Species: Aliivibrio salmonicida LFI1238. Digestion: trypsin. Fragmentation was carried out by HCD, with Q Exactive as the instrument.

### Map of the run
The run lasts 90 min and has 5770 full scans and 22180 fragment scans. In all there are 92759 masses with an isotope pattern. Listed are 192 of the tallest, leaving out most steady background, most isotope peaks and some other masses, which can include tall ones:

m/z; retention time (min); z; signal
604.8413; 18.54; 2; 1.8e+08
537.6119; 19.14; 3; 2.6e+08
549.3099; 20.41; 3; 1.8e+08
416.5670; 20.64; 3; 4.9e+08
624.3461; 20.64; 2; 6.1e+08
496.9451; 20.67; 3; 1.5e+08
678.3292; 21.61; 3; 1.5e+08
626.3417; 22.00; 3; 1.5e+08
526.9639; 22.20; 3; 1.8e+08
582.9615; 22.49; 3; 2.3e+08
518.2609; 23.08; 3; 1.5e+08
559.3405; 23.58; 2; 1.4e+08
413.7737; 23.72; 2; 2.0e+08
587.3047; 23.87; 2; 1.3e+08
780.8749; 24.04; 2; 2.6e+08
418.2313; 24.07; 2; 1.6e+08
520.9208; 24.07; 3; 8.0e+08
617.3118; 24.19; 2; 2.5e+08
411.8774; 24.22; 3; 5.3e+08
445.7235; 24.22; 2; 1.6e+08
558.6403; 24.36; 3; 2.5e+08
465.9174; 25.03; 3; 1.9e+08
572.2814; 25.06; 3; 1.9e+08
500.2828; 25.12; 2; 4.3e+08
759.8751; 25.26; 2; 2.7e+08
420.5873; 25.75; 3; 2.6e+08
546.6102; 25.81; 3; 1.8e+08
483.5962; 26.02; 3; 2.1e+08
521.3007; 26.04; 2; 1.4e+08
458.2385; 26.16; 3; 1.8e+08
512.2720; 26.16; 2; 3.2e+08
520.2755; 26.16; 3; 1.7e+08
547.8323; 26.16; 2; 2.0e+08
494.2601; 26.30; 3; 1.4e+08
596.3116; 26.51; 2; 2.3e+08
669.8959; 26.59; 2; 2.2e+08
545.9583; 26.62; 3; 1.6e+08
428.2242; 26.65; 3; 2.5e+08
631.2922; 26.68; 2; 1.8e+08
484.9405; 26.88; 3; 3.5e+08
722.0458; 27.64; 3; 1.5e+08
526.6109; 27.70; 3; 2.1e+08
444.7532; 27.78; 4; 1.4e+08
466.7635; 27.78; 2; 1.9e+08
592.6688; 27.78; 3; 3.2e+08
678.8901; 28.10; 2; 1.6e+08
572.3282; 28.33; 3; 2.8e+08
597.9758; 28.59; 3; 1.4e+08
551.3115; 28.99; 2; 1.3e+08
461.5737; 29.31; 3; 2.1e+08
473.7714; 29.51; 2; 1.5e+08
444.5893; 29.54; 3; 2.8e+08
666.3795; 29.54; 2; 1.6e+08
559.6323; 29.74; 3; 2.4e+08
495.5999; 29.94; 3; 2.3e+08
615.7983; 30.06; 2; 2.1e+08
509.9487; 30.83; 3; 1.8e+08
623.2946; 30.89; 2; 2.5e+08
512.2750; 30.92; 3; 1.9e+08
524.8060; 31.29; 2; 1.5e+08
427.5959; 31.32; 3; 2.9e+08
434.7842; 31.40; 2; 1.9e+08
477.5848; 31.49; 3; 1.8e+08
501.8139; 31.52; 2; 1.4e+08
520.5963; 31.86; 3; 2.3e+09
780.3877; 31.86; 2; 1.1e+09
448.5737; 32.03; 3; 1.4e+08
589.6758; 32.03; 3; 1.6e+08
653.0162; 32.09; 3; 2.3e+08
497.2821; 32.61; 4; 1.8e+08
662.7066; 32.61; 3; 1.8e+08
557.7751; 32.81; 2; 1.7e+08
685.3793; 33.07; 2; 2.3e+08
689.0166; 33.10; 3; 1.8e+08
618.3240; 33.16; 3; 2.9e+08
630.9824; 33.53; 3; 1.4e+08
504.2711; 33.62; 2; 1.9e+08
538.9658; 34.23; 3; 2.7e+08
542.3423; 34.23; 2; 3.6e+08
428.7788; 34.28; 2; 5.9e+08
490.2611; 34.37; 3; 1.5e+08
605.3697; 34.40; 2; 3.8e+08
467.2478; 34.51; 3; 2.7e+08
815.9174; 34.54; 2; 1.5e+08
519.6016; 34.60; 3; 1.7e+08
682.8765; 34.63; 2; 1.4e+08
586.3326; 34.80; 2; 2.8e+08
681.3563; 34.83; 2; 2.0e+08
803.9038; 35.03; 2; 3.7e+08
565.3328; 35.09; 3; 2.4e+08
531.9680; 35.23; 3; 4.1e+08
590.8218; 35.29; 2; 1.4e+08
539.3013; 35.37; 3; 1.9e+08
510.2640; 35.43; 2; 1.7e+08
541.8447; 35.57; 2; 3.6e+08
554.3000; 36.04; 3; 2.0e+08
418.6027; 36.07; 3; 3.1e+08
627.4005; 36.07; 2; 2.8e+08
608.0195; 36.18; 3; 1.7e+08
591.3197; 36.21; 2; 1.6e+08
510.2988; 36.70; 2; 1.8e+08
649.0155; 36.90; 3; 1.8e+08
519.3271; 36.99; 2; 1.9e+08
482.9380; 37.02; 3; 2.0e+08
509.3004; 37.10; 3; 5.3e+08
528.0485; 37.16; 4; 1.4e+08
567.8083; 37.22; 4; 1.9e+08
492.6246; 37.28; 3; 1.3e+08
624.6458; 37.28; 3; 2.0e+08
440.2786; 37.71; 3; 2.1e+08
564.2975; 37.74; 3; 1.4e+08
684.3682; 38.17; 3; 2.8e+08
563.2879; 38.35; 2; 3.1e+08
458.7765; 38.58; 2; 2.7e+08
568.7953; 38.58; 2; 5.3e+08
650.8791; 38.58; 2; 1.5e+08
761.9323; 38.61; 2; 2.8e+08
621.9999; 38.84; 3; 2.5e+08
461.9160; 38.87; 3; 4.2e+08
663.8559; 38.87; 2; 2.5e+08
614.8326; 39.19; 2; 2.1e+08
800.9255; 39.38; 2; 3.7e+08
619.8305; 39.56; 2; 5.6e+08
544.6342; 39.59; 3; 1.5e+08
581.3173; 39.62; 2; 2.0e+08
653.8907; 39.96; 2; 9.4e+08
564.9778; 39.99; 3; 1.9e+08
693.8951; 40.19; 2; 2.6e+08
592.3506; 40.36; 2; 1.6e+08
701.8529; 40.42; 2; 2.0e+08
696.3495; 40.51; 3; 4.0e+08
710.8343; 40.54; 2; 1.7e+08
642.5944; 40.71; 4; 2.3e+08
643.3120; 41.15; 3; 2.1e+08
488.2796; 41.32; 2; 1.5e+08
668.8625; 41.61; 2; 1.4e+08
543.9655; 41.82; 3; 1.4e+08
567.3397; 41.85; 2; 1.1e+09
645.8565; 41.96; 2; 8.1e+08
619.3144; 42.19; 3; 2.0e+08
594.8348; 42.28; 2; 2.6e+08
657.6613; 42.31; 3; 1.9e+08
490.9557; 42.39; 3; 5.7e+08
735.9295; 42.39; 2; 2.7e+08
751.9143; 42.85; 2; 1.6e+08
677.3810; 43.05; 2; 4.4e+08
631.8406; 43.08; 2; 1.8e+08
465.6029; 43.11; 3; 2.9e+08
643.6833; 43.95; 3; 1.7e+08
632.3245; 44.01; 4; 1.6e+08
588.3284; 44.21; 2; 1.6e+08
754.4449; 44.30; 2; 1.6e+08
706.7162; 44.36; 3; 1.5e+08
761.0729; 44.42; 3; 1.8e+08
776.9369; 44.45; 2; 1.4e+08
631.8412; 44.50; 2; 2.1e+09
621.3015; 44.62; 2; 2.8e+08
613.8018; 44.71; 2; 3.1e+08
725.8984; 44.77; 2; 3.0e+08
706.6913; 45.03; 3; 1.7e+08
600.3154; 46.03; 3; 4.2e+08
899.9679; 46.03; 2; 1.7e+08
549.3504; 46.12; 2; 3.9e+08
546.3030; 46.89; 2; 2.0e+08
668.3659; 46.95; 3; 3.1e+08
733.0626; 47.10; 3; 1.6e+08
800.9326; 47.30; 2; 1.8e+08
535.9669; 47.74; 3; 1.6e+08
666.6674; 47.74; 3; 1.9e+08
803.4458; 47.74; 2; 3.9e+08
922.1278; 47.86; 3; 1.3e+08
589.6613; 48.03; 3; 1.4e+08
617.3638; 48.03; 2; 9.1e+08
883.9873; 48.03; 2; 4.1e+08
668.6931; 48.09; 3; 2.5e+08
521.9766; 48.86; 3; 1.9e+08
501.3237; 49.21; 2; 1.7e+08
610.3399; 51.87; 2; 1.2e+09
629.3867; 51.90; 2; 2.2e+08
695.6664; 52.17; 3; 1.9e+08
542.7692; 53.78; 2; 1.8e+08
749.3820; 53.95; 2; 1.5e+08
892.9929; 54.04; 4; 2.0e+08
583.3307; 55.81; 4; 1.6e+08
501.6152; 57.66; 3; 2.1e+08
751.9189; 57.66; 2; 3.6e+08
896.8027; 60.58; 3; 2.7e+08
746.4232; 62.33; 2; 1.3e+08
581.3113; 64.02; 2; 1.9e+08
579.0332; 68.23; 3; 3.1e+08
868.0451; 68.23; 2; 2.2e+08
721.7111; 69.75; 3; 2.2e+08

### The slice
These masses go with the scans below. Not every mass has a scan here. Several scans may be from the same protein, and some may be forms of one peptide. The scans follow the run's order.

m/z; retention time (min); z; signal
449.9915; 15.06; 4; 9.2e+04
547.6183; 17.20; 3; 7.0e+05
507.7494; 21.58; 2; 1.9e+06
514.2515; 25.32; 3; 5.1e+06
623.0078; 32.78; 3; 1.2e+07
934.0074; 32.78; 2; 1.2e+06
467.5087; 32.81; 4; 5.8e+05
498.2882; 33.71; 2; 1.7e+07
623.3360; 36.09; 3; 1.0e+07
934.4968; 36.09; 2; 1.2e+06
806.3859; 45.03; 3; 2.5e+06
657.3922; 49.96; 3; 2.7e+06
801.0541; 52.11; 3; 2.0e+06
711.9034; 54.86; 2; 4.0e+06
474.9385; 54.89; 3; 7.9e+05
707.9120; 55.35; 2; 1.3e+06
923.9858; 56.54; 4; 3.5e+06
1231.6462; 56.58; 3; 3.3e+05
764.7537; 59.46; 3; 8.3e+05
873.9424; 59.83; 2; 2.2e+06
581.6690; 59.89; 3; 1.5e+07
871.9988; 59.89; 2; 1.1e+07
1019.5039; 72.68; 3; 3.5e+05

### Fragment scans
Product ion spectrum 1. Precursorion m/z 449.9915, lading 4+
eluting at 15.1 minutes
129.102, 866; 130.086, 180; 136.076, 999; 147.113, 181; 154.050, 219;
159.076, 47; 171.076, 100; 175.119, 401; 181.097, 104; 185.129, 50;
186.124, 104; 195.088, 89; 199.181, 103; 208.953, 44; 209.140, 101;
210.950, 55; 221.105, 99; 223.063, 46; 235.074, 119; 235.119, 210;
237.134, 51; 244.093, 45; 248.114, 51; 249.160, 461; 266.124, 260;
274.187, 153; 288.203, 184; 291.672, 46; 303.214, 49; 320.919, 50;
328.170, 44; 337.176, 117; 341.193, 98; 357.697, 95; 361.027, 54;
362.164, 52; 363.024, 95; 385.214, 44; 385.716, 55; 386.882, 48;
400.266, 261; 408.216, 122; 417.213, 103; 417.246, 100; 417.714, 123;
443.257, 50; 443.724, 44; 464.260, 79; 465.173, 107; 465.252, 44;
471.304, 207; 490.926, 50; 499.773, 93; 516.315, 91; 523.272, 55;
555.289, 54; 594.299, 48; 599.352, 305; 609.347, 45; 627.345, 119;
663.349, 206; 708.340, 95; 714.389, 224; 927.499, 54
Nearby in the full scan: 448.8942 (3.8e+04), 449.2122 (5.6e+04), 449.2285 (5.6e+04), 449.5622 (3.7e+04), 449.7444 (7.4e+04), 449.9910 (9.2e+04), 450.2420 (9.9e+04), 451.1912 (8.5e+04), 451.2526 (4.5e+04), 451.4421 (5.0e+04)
Peak annotations:
175.12	y1 +R
303.21	y2 +K
400.27	y3 +P
471.30	y4 +A
714.39	y6 +DQ
357.70	y6++
927.50	y9 +GGV
499.77	y10++ +A
291.67	y5-NH3++
249.16	a2
266.12	int. GAH
136.08	immonium Y
Potential peptides: {"YIGAHVSAAGGVDQAPKR": 0.90}

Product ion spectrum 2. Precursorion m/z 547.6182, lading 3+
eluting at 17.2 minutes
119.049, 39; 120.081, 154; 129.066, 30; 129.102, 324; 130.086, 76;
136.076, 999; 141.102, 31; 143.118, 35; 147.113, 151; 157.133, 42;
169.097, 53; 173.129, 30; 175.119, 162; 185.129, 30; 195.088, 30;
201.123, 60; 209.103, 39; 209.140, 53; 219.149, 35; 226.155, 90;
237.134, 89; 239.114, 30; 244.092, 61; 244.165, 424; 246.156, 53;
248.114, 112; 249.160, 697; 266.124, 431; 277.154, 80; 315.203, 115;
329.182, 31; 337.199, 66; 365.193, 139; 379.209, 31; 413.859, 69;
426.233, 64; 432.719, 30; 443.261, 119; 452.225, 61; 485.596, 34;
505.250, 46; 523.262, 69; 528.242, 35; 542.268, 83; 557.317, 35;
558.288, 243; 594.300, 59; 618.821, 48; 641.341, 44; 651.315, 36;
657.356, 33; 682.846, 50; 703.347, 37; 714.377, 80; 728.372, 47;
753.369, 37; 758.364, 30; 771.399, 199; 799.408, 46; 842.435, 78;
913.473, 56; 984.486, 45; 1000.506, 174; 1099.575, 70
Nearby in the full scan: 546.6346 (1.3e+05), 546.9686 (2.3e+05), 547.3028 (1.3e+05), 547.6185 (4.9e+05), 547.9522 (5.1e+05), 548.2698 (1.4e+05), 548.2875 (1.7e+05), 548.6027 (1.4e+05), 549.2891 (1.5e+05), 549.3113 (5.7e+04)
Compared with scan 1, this peptide measures about 156.10 Da lighter. Moved by the same mass: that scan's y2 to 147.11 (y1 here), y3 to 244.17 (y2 here), y4 to 315.20 (y3 here), y6 to 558.29 (y5 here), y9 to 771.40 (y8 here).
Peak annotations:
147.11	y1 +K
244.17	y2 +P
315.20	y3 +A
443.26	y4 +Q
558.29	y5 +D
657.36	y6 +V
329.18	y6++
714.38	y7 +G
771.40	y8 +G
842.44	y9 +A
913.47	y10 +A
1000.51	y11 +S
1099.58	y12 +V
618.82	y13++ +H
682.85	y15++ +GA
277.15	b2 +YI
542.27	b5 +GAH
641.34	b6 +V
728.37	b7 +S
799.41	b8 +A
984.49	b11 +AGG
129.10	y1-H2O
130.09	y1-NH3
226.16	y2-H2O
426.23	y4-NH3
249.16	a2
129.07	int. GA
141.10	int. AP-CO
169.10	int. AP
209.10	int. AH
209.14	int. HV-CO
237.13	int. HV
244.09	int. DQ
266.12	int. GAH
365.19	int. GAHV
379.21	int. IGAH
136.08	immonium Y
Potential peptides: {"YIGAHVSAAGGVDQAPK": 0.99}

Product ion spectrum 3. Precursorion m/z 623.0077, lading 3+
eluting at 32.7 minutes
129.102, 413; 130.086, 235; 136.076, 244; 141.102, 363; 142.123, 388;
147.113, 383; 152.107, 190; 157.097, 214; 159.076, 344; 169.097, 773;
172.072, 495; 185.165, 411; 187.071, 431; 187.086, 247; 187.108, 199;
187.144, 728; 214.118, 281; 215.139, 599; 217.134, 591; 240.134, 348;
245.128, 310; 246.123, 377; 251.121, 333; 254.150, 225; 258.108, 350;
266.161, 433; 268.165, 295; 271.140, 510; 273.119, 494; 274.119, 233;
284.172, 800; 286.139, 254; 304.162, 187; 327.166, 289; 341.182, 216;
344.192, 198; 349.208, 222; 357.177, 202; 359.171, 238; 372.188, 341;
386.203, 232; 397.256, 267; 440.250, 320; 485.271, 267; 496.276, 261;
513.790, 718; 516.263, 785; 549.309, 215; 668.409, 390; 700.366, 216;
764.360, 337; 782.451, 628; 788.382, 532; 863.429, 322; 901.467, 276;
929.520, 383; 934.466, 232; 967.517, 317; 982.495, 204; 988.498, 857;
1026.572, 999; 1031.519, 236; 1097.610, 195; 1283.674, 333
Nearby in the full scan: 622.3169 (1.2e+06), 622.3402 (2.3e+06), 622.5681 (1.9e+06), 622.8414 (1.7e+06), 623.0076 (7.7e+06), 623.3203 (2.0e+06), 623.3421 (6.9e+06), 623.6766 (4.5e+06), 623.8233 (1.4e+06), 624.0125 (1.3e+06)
Peak annotations:
147.11	y1 +K
284.17	y2 +H
397.26	y3 +I
668.41	y6 +GTL
782.45	y7 +N
929.52	y8 +F
1026.57	y9 +P
513.79	y9++
1097.61	y10 +A
549.31	y10++
1283.67	y12 +GE
215.14	b2 +LT
386.20	b4 +GN
485.27	b5 +V
129.10	y1-H2O
130.09	y1-NH3
266.16	y2-H2O
254.15	b3-H2O
187.14	a2
258.11	int. GEA
271.14	int. GNV
273.12	int. TGN
286.14	int. VGE
357.18	int. VGEA
359.17	int. PFN
372.19	int. TGNV
Potential peptides: {"LTGNVVGEAPFNGTLIHK": 0.99}
Likely interfering peptide: VLPAVAM(+15.99)LEER [z=2] - y2 304.16, y6 764.36, y7 863.43, y8 934.47, y9 1031.52

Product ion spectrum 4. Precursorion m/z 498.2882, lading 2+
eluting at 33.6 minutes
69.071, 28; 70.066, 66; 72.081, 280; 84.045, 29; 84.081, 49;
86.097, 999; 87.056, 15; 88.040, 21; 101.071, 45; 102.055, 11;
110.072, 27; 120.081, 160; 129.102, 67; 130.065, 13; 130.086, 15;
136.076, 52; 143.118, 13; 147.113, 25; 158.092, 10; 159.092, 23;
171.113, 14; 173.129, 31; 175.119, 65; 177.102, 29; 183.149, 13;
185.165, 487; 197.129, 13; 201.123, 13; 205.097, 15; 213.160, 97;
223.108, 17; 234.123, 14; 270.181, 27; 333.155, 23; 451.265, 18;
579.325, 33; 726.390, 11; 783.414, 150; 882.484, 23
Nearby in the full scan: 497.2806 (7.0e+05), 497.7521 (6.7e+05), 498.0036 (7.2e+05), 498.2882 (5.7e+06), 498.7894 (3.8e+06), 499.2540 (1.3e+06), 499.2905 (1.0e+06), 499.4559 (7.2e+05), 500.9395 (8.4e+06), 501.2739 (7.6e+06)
Peak annotations:
175.12	y1 +R
451.27	y3 +YL
579.33	y4 +Q
726.39	y5 +F
783.41	y6 +G
882.48	y7 +V
213.16	b2 +IV
270.18	b3 +G
158.09	y1-NH3
185.17	a2
177.10	int. GF-CO
205.10	int. GF
333.16	int. GFQ
72.08	immonium V
84.05	immonium Q-NH3
86.10	immonium L/I
101.07	immonium Q
120.08	immonium F
136.08	immonium Y
Potential peptides: {"IVGFQYLR": 0.99}

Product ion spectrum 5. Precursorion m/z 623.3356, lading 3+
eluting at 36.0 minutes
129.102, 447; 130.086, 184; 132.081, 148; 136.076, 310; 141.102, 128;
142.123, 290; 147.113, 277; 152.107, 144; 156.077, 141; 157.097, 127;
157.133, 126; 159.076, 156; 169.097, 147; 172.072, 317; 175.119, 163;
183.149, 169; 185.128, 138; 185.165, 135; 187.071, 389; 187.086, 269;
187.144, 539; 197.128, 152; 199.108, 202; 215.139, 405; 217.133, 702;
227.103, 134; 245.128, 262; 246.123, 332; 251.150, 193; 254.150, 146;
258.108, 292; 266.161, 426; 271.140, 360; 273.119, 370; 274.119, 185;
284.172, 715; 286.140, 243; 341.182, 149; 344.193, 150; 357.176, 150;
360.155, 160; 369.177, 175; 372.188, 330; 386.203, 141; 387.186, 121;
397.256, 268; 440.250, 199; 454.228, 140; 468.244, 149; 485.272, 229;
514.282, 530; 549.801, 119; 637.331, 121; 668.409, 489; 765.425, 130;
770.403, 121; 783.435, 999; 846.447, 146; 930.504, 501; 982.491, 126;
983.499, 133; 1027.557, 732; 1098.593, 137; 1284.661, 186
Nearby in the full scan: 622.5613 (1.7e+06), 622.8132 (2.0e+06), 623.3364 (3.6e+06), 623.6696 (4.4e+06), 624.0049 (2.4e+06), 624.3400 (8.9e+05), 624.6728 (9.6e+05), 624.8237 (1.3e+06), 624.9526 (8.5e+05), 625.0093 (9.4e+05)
Against scan 3, the neutral mass is about 0.98 Da heavier. Shared peaks include scan 3's b2, b4, b5, y1, y2, y3 and y6. Shifted by that mass, divided by the ion's charge: that scan's y7 to 783.44, y8 to 930.50, y9 to 1027.56, y9++ to 514.28, y10 to 1098.59.
Peak annotations:
147.11	y1 +K
284.17	y2 +H
397.26	y3 +I
668.41	y6 +GTL
783.44	y7 +N(+0.98)
930.50	y8 +F
1027.56	y9 +P
514.28	y9++
1098.59	y10 +A
549.80	y10++
1284.66	y12 +GE
215.14	b2 +LT
386.20	b4 +GN
485.27	b5 +V
770.40	b8 +VGE
129.10	y1-H2O
130.09	y1-NH3
266.16	y2-H2O
765.43	y7-H2O
197.13	b2-H2O
254.15	b3-H2O
369.18	b4-NH3
468.24	b5-NH3
187.14	a2
141.10	int. AP-CO
157.10	int. VG
159.08	int. TG
169.10	int. AP
172.07	int. GN
187.07	int. GE
217.13	int. PF-CO
245.13	int. PF
251.15	int. IH
258.11	int. GEA
271.14	int. GNV
273.12	int. TGN
286.14	int. VGE
357.18	int. VGEA
360.16	int. PFN(+0.98)
372.19	int. TGNV
387.19	int. N(+0.98)GTL
Potential peptides: {"LTGNVVGEAPFN(+0.98)GTLIHK": 0.99}

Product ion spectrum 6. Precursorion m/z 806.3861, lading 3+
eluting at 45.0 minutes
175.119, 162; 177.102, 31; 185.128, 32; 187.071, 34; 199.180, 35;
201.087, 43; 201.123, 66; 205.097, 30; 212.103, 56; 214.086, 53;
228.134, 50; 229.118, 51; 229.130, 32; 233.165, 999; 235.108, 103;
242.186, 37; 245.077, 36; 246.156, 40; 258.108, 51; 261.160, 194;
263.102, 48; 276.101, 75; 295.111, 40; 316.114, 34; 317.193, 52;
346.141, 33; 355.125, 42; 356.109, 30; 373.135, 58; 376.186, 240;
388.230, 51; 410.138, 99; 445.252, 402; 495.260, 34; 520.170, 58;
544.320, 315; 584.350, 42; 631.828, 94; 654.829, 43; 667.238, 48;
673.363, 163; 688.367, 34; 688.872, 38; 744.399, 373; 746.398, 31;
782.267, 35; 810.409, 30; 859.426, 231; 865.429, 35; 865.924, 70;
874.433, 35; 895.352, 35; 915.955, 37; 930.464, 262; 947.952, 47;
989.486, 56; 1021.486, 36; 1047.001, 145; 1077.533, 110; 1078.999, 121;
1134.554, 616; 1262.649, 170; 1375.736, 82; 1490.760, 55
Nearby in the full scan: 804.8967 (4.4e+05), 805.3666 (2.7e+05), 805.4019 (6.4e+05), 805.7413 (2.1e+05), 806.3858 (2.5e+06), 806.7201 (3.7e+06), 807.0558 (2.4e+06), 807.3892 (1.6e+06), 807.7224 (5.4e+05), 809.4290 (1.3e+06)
Peak annotations:
175.12	y1 +R
246.16	y2 +A
317.19	y3 +A
388.23	y4 +A
445.25	y5 +G
544.32	y6 +V
673.36	y7 +E
744.40	y8 +A
859.43	y9 +D
930.46	y10 +A
1077.53	y11 +F
1134.55	y12 +G
1262.65	y13 +K
631.83	y13++
1375.74	y14 +L
688.37	y14++
1490.76	y15 +D
810.41	y16++ +E
874.43	y17++ +Q
947.95	y18++ +M(+15.99)
1021.49	y19++ +F
1079.00	y20++ +D
261.16	b2 +FI
376.19	b3 +D
229.13	y2-NH3
865.43	y17-H2O++
865.92	y17-NH3++
915.96	y18-CH4SO++
989.49	y19-CH4SO++
1047.00	y20-CH4SO++
233.17	a2
177.10	int. GF-CO
187.07	int. AD
201.09	int. AE
201.12	int. ID-CO
205.10	int. GF
228.13	int. VGA
229.12	int. ID
235.11	int. DF-CO
242.19	int. LK
245.08	int. ED
258.11	int. QE
263.10	int. DF
276.10	int. M(+15.99)Q
295.11	int. FM(+15.99)
316.11	int. DAE
355.13	int. QED-H2O
373.14	int. QED
410.14	int. DFM(+15.99)
520.17	int. M(+15.99)QED
688.87	y14++ iso1
Potential peptides: {"FIDFM(+15.99)QEDLKGFADAEVGAAAR": 0.99}

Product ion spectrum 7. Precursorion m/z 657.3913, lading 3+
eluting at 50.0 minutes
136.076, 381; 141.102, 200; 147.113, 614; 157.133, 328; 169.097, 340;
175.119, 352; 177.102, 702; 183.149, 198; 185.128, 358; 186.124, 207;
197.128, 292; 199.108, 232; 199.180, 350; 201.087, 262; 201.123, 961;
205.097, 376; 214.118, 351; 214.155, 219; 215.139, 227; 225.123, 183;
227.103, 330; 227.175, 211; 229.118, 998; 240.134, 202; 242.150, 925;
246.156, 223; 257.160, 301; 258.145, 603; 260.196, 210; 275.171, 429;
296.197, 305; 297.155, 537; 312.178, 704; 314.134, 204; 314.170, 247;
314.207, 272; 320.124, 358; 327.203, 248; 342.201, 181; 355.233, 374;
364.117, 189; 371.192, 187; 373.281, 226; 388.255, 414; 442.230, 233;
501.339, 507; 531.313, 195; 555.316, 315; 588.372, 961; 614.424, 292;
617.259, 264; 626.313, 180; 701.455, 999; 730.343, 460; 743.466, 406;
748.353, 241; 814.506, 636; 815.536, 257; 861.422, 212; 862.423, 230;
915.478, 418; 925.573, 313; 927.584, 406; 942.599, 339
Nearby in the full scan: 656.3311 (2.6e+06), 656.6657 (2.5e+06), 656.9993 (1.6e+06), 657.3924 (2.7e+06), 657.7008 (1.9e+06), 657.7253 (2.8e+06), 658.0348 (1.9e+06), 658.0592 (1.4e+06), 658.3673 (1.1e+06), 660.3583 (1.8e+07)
Peak annotations:
147.11	y1 +K
275.17	y2 +Q
388.26	y3 +L
501.34	y4 +L
588.37	y5 +S
701.46	y6 +L
942.60	y8 +QL
531.31	b5
915.48	b9
257.16	y2-H2O
258.15	y2-NH3
925.57	y8-NH3
296.20	int. LLS-H2O
314.13	int. PES
314.21	int. LLS
355.23	int. LQL
626.31	int. PESALQ
Potential peptides: {"VKTTTPESALQLLSLLQK": 0.99}

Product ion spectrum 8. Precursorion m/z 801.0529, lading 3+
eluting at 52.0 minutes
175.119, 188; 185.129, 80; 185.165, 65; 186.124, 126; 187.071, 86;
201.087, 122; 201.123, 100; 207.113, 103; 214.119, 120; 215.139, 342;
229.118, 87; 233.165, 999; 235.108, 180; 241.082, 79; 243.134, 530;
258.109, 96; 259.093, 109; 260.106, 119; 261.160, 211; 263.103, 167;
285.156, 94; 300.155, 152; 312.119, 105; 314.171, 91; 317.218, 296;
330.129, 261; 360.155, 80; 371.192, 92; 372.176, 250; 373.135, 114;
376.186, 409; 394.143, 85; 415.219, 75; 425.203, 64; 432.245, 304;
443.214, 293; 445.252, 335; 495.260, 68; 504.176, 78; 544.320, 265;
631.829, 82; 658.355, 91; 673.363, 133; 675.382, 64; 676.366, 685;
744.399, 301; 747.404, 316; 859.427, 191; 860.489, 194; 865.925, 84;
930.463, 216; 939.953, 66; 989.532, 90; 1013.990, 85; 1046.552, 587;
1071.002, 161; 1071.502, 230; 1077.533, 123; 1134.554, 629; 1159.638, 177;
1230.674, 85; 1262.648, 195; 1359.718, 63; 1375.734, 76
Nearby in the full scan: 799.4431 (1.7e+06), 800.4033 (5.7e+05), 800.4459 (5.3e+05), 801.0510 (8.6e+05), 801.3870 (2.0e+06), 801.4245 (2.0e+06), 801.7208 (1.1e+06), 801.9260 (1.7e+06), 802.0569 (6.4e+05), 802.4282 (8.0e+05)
Against scan 6, this peptide measures about 16.00 Da lighter. Recurring here: that scan's y8, y9, y10, y11, y12, y13, y13++ and y14. Shifted by that mass, divided by the ion's charge: that scan's y18++ to 939.95, y20++ to 1071.00.
Peak annotations:
175.12	y1 +R
445.25	y5
544.32	y6 +V
673.36	y7 +E
744.40	y8 +A
859.43	y9 +D
930.46	y10 +A
1077.53	y11 +F
1134.55	y12 +G
1262.65	y13 +K
631.83	y13++
1375.73	y14 +L
939.95	y18++
1071.00	y20++ +DF
261.16	b2 +FI
376.19	b3 +D
865.93	y17-NH3++
233.17	a2
214.12	int. AAA
258.11	int. ADA
300.16	int. AEV
373.14	int. QED
394.14	int. DFM
504.18	int. MQED
1071.50	y20++ iso1
Potential peptides: {"FIDFMQEDLKGFADAEVGAAAR": 0.99}

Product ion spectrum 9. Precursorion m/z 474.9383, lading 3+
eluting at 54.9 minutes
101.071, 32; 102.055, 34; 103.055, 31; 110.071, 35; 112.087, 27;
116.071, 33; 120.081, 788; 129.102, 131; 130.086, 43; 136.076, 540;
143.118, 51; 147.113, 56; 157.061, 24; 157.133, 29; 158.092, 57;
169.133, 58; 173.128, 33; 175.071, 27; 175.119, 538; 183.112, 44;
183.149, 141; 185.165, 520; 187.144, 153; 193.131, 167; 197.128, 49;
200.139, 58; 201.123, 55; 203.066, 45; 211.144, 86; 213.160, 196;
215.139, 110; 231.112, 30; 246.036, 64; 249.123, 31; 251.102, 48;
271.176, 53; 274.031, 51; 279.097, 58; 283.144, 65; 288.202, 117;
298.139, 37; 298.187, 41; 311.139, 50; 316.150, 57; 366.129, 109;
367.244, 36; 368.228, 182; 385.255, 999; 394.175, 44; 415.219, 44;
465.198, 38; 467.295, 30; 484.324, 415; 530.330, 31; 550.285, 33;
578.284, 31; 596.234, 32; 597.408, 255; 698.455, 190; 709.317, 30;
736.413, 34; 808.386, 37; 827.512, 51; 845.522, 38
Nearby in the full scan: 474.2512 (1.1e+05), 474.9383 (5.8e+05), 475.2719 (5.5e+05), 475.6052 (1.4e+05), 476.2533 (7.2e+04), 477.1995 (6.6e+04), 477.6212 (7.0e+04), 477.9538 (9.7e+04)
Peak annotations:
175.12	y1 +R
288.20	y2 +I
385.26	y3 +P
193.13	y3++
484.32	y4 +V
597.41	y5 +L
698.46	y6 +T
845.52	y7 +F
213.16	b2 +VL
415.22	b4 +SD
578.28	b5 +Y
158.09	y1-NH3
271.18	y2-NH3
367.24	y3-H2O
368.23	y3-NH3
467.30	y4-NH3
827.51	y7-H2O
808.39	b7-H2O
185.17	a2
550.29	a5
169.13	int. VP-CO
173.13	int. LS-CO
175.07	int. SD-CO
183.11	int. LS-H2O
183.15	int. PI-CO
187.14	int. TL-CO
197.13	int. VP
201.12	int. LS
203.07	int. SD
211.14	int. PI
215.14	int. TL
231.11	int. FT-H2O
249.12	int. FT
251.10	int. DY-CO
279.10	int. DY
283.14	int. YF-CO
298.14	int. LSD-H2O
311.14	int. YF
316.15	int. LSD
366.13	int. SDY
112.09	immonium R-NH3
120.08	immonium F
136.08	immonium Y
Potential peptides: {"VLSDYFTLVPIR": 0.99}

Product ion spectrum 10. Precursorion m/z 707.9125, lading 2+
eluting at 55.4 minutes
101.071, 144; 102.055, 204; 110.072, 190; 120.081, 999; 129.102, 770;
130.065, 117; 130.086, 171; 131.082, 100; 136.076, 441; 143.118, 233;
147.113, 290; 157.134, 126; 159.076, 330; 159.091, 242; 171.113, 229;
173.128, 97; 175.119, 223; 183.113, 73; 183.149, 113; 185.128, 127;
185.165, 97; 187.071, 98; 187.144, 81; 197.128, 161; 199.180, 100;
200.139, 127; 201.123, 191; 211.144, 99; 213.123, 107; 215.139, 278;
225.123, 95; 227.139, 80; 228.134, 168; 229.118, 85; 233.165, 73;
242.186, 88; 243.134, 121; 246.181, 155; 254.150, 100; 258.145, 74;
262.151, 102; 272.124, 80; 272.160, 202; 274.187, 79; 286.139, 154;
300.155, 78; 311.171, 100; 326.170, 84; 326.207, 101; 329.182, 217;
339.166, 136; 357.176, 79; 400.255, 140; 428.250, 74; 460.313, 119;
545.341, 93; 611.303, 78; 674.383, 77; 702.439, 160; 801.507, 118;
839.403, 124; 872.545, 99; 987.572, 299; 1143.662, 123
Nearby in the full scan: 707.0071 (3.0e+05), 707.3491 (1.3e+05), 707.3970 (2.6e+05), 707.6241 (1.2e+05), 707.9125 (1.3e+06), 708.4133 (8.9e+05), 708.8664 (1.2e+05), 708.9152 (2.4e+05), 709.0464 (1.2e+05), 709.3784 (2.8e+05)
Peak annotations:
147.11	y1 +K
246.18	y2 +V
460.31	y4 +TI
702.44	y6 +LE
801.51	y7 +V
872.55	y8 +A
987.57	y9 +D
1143.66	y11 +GV
159.08	b2 +TG
272.16	b3 +L
329.18	b4 +G
428.25	b5 +V
129.10	y1-H2O
130.09	y1-NH3
254.15	b3-H2O
311.17	b4-H2O
131.08	a2
400.26	a5
228.13	int. GLG
272.12	int. GVD
286.14	int. VDA
102.06	immonium E
Potential peptides: {"TGLGVDAVLETIVK": 0.99}

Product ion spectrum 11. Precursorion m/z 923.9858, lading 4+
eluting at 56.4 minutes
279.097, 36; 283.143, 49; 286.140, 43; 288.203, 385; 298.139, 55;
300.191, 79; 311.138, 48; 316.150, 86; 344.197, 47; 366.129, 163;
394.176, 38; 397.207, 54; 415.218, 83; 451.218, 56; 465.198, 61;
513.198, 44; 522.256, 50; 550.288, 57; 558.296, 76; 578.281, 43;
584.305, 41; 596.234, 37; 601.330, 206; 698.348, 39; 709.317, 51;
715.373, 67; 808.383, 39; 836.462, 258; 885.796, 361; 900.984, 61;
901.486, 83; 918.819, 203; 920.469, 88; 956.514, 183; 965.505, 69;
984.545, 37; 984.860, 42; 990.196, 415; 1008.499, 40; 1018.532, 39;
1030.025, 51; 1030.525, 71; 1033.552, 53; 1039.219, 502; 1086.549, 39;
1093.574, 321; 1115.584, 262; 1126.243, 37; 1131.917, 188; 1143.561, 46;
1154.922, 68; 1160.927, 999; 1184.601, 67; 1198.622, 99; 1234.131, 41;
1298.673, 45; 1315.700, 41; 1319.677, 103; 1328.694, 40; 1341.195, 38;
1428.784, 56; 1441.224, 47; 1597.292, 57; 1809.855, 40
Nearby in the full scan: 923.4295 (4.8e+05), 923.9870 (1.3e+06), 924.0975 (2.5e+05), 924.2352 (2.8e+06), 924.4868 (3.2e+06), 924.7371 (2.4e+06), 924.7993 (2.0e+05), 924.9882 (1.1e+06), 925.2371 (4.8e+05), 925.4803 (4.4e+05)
Relative to scan 9, the neutral mass is about 2270.12 Da heavier. Recurring here: that scan's b4, b5 and y2.
Peak annotations:
288.20	y2 +IR
601.33	y5 +PSE
715.37	y6 +N
1018.53	y9 +VGF
1115.58	y10 +P
558.30	y10++
1315.70	y12 +SI
1428.78	y13 +L
836.46	y15++ +SR
900.98	y16++ +E
965.51	y17++ +E
1030.03	y18++ +E
885.80	y23+++
918.82	y24+++ +V
956.51	y25+++ +L
990.20	y26+++ +T
1039.22	y27+++ +F
1093.57	y28+++ +Y
1131.92	y29+++ +D
1160.93	y30+++ +S
1198.62	y31+++ +L
300.19	b3 +VLS
415.22	b4 +D
578.28	b5 +Y
584.31	y5-NH3
698.35	y6-NH3
1298.67	y12-NH3
1319.68	y23-NH3++
397.21	b4-H2O
808.38	b7-H2O
550.29	a5
279.10	int. DY
283.14	int. YF-CO
298.14	int. LSD-H2O
311.14	int. YF
316.15	int. LSD
366.13	int. SDY
513.20	int. SDYF
901.49	y16++ iso1
1030.53	y18++ iso1
Potential peptides: {"VLSDYFTLVPIRTEEEESRLSIPVGFNPSEIR": 0.99}

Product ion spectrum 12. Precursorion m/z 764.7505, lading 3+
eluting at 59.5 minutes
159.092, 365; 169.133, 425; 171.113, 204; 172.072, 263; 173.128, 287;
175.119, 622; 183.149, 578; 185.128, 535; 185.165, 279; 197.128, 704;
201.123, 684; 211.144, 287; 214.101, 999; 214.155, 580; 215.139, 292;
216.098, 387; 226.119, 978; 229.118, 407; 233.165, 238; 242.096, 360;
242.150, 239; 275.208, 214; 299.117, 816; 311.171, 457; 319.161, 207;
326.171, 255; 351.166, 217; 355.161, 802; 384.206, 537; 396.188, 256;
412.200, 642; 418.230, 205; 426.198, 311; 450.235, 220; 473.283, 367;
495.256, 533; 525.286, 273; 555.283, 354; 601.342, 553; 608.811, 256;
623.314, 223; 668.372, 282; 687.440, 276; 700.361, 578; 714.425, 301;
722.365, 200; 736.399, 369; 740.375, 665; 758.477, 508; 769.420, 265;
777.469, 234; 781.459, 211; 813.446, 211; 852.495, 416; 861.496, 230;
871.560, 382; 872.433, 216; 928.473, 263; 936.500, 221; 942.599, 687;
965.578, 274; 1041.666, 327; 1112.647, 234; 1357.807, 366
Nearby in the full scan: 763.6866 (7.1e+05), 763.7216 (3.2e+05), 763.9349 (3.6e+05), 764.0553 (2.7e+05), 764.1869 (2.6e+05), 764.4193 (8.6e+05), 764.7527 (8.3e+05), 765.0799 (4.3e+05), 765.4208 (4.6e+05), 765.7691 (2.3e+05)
Peak annotations:
319.16	y3 +GKD
418.23	y4 +V
555.28	y5 +H
668.37	y6 +L
781.46	y7 +I
852.50	y8 +A
965.58	y9 +L
1112.65	y10 +F
769.42	y14++
242.15	b2 +QI
396.19	b4-NH3
495.26	b5-NH3
623.31	b6-H2O
736.40	b7-H2O
214.16	a2
Potential peptides: {"QIGNVELPQEAFLAILHVGKD as its M+1 isotope": 0.99}

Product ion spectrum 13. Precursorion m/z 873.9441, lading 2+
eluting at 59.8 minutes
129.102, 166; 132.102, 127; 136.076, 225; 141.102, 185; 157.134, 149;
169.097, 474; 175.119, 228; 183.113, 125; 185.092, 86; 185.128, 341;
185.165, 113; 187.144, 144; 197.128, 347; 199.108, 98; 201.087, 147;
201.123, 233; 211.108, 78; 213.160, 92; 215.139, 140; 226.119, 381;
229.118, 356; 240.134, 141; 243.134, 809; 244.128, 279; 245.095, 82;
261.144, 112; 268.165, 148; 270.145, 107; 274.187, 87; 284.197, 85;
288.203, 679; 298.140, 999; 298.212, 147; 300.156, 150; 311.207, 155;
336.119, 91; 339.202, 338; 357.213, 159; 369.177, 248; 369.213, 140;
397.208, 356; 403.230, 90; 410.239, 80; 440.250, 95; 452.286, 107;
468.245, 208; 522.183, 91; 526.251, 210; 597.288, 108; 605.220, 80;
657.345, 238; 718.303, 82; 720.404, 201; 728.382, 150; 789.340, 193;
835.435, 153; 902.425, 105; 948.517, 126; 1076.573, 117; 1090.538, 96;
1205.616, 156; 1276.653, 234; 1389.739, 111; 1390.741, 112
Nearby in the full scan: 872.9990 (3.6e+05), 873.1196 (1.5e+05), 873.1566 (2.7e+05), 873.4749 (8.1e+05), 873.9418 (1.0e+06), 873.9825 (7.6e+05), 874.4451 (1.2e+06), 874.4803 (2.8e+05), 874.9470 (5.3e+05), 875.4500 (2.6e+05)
Peak annotations:
132.10	y1 +L
261.14	y2 +E
657.35	y6
728.38	y7 +A
185.13	b2 +LA
300.16	b3 +D
1090.54	b11
243.13	y2-H2O
789.34	b8-H2O
902.43	b9-H2O
157.13	a2
240.13	int. APA
268.17	int. VAP
284.20	int. IVA
298.14	int. PAE
336.12	int. DGY
339.20	int. VAPA
369.18	int. APAE
397.21	int. PAEV
526.25	int. PAEVE
136.08	immonium Y
Potential peptides: {"LADGYDATIVAPAEVEL": 0.90}
Likely interfering peptide: AATILAEQLDAFVDLR [z=2] - y1 175.12, b3 244.13, y2 288.20, b4 357.21, y3 403.23, y6 720.40, y7 835.44, y8 948.52, y9 1076.57, y10 1205.62, y11 1276.65, y12 1389.74

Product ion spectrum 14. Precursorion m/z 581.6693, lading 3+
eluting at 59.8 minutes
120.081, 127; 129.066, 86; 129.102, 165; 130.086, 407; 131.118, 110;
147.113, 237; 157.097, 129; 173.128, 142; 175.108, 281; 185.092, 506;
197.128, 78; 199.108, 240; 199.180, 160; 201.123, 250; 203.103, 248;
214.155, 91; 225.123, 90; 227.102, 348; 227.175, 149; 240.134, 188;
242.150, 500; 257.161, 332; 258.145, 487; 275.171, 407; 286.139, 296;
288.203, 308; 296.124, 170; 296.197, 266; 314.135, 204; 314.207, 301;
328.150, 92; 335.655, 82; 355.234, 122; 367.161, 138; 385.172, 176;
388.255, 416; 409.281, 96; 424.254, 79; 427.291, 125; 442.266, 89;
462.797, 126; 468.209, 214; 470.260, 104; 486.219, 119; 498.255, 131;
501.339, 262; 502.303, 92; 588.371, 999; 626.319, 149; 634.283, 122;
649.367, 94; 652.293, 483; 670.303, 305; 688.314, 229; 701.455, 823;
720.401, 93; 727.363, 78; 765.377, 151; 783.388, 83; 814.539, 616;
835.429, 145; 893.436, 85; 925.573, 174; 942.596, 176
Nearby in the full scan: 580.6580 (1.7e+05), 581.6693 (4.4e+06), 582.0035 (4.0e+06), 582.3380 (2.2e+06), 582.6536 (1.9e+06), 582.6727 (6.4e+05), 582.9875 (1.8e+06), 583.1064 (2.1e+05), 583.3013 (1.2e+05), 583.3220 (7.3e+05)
Relative to scan 7, the neutral mass is about 227.17 Da lighter. The peaks in common include that scan's y1, y2, y3, y4, y5, y6 and y8. Shifted by that mass: that scan's b9 to 688.31 (b7 here).
Peak annotations:
147.11	y1 +K
275.17	y2 +Q
388.26	y3 +L
501.34	y4 +L
588.37	y5 +S
701.46	y6 +L
814.54	y7 +L
942.60	y8 +Q
203.10	b2 +TT
688.31	b7
129.10	y1-H2O
130.09	y1-NH3
257.16	y2-H2O
258.15	y2-NH3
925.57	y8-NH3
462.80	y8-H2O++
185.09	b2-H2O
286.14	b3-H2O
670.30	b7-H2O
783.39	b8-H2O
175.11	a2
173.13	int. LS-CO
199.11	int. TP
199.18	int. LL-CO
201.12	int. LS
214.16	int. LQ-CO
227.10	int. PE
227.18	int. LL
242.15	int. LQ
296.12	int. PES-H2O
296.20	int. LLS-H2O
314.14	int. PES
314.21	int. LLS
328.15	int. TPE
355.23	int. LQL
385.17	int. PESA
427.29	int. LLSL
442.27	int. QLLS
498.26	int. PESAL
Potential peptides: {"TTTPESALQLLSLLQK": 0.99}

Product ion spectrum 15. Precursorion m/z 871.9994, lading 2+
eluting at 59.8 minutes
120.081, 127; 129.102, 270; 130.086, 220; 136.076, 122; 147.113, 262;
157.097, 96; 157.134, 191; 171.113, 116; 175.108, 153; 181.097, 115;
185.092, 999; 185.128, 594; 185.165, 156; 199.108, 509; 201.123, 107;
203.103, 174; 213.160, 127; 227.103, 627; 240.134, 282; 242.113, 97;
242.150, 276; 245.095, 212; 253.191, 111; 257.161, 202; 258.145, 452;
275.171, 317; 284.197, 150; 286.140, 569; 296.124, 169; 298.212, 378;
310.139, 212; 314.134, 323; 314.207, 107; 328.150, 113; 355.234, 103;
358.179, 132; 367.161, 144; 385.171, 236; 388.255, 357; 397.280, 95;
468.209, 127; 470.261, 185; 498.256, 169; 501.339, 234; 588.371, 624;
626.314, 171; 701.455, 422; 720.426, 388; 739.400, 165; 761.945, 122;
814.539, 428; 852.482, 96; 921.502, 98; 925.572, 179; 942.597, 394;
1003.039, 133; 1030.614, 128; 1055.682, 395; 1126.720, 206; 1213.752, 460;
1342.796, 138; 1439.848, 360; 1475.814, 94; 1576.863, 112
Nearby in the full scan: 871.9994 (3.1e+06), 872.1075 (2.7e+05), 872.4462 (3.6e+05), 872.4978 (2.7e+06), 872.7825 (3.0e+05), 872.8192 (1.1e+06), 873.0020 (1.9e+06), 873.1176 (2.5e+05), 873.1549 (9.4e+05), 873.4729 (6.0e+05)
The same neutral mass as scan 14, in a different charge state and at about the same time. Recurring here: scan 14's y1, y2, y3, y4, y5, y6, y7 and y8.
Peak annotations:
147.11	y1 +K
275.17	y2 +Q
388.26	y3 +L
501.34	y4 +L
588.37	y5 +S
701.46	y6 +L
814.54	y7 +L
942.60	y8 +Q
1055.68	y9 +L
1126.72	y10 +A
1213.75	y11 +S
1342.80	y12 +E
1439.85	y13 +P
720.43	y13++
203.10	b2 +TT
129.10	y1-H2O
130.09	y1-NH3
257.16	y2-H2O
258.15	y2-NH3
925.57	y8-NH3
761.95	y14-H2O++
185.09	b2-H2O
286.14	b3-H2O
175.11	a2
157.13	int. AL-CO
171.11	int. TP-CO
181.10	int. TP-H2O
185.13	int. AL
199.11	int. TP
201.12	int. LS
227.10	int. PE
242.15	int. LQ
296.12	int. PES-H2O
310.14	int. TPE-H2O
314.13	int. PES
314.21	int. LLS
328.15	int. TPE
355.23	int. LQL
385.17	int. PESA
498.26	int. PESAL
626.31	int. PESALQ
Potential peptides: {"TTTPESALQLLSLLQK": 0.99}

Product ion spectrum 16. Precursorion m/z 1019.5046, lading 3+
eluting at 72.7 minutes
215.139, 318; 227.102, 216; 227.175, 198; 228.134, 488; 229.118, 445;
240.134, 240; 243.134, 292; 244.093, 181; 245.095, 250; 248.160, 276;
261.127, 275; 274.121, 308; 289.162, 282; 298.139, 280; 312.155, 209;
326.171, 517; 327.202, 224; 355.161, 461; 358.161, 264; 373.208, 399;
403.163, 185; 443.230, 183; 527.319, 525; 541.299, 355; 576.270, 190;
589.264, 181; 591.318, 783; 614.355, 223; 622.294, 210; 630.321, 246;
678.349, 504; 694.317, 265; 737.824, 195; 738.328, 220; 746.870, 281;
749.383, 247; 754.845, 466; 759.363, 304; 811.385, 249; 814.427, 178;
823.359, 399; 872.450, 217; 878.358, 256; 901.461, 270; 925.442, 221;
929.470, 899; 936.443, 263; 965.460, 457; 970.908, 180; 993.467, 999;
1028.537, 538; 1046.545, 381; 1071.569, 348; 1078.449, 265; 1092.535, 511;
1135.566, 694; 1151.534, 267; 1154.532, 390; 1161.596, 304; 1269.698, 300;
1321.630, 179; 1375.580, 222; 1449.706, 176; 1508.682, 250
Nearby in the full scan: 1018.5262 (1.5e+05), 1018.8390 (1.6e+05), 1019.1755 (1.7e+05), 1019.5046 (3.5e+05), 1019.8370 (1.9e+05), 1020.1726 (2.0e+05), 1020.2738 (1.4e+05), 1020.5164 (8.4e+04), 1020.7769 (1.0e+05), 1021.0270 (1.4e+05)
Peak annotations:
694.32	y6
823.36	y7 +E
936.44	y8 +I
993.47	y9 +G
1092.54	y10 +V
1449.71	y13 +EDI
229.12	b2 +ID
746.87	b14++
925.44	b17++ +IED
630.32	y6-CH4SO
759.36	y7-CH4SO
872.45	y8-CH4SO
929.47	y9-CH4SO
1028.54	y10-CH4SO
678.35	b7-H2O
1046.55	b10-H2O
240.13	int. PAA
326.17	int. DLP
355.16	int. PAAD
358.16	int. IED
Potential peptides: {"IDLPAADPDRVAEEIEDIVGIEAM(+15.99)EATR as its M+2 isotope": 0.90}
Likely interfering peptide: LC(+57.02)EFDNVAEVESVLTTLGLSEASPM(+15.99)VTK [z=3] - y2 248.16, b2 274.12, b3 403.16, y5 591.32, y7 749.38, y9 965.46, b9 1078.45, y11 1135.57

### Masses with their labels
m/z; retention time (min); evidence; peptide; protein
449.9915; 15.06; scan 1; YIGAHVSAAGGVDQAPKR; nfo
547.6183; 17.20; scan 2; YIGAHVSAAGGVDQAPK; nfo
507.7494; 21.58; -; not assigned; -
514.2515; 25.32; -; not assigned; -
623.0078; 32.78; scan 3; LTGNVVGEAPFNGTLIHK; Membrane protein (B6ENL7)
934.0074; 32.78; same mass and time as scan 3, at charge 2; LTGNVVGEAPFNGTLIHK; Membrane protein (B6ENL7)
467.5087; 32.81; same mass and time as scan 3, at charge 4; LTGNVVGEAPFNGTLIHK; Membrane protein (B6ENL7)
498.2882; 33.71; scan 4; IVGFQYLR; nfo
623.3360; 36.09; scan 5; LTGNVVGEAPFN(+0.98)GTLIHK; Membrane protein (B6ENL7)
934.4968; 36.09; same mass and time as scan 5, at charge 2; LTGNVVGEAPFN(+0.98)GTLIHK; Membrane protein (B6ENL7)
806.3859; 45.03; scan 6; FIDFM(+15.99)QEDLKGFADAEVGAAAR; Membrane protein (B6ENL7)
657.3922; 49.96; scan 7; VKTTTPESALQLLSLLQK; Membrane protein (B6ENL7)
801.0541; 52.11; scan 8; FIDFMQEDLKGFADAEVGAAAR; Membrane protein (B6ENL7)
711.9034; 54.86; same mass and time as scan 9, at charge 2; VLSDYFTLVPIR; Membrane protein (B6ENL7)
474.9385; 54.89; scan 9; VLSDYFTLVPIR; Membrane protein (B6ENL7)
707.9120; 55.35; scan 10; TGLGVDAVLETIVK; lepA
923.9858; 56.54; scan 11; VLSDYFTLVPIRTEEEESRLSIPVGFNPSEIR; Membrane protein (B6ENL7)
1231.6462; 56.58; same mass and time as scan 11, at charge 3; VLSDYFTLVPIRTEEEESRLSIPVGFNPSEIR; Membrane protein (B6ENL7)
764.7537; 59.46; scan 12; QIGNVELPQEAFLAILHVGKD as its M+1 isotope; lepA
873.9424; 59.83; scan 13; LADGYDATIVAPAEVEL; Membrane protein (B6ENL7)
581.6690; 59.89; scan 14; TTTPESALQLLSLLQK; Membrane protein (B6ENL7)
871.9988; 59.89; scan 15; TTTPESALQLLSLLQK; Membrane protein (B6ENL7)
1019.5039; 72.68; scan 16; IDLPAADPDRVAEEIEDIVGIEAM(+15.99)EATR as its M+2 isotope; lepA

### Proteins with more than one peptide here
- Scans 1, 2 and 4: 3 peptides of Probable endonuclease 4 (nfo, B6EKY4). These scans cover residues 3-20 and 206-213 of its 282 residues.
- Scans 3, 5, 6, 7, 8, 9, 11, 13, 14 and 15: 7 peptides of Membrane protein (VSAL_I1825, B6ENL7). These scans cover residues 82-99, 103-124, 133-182 and 194-210 of its 210 residues.
- Scans 10, 12 and 16: 3 peptides of Elongation factor 4 (lepA, B6EKN1). These scans cover residues 133-160, 165-178 and 577-597 of its 597 residues.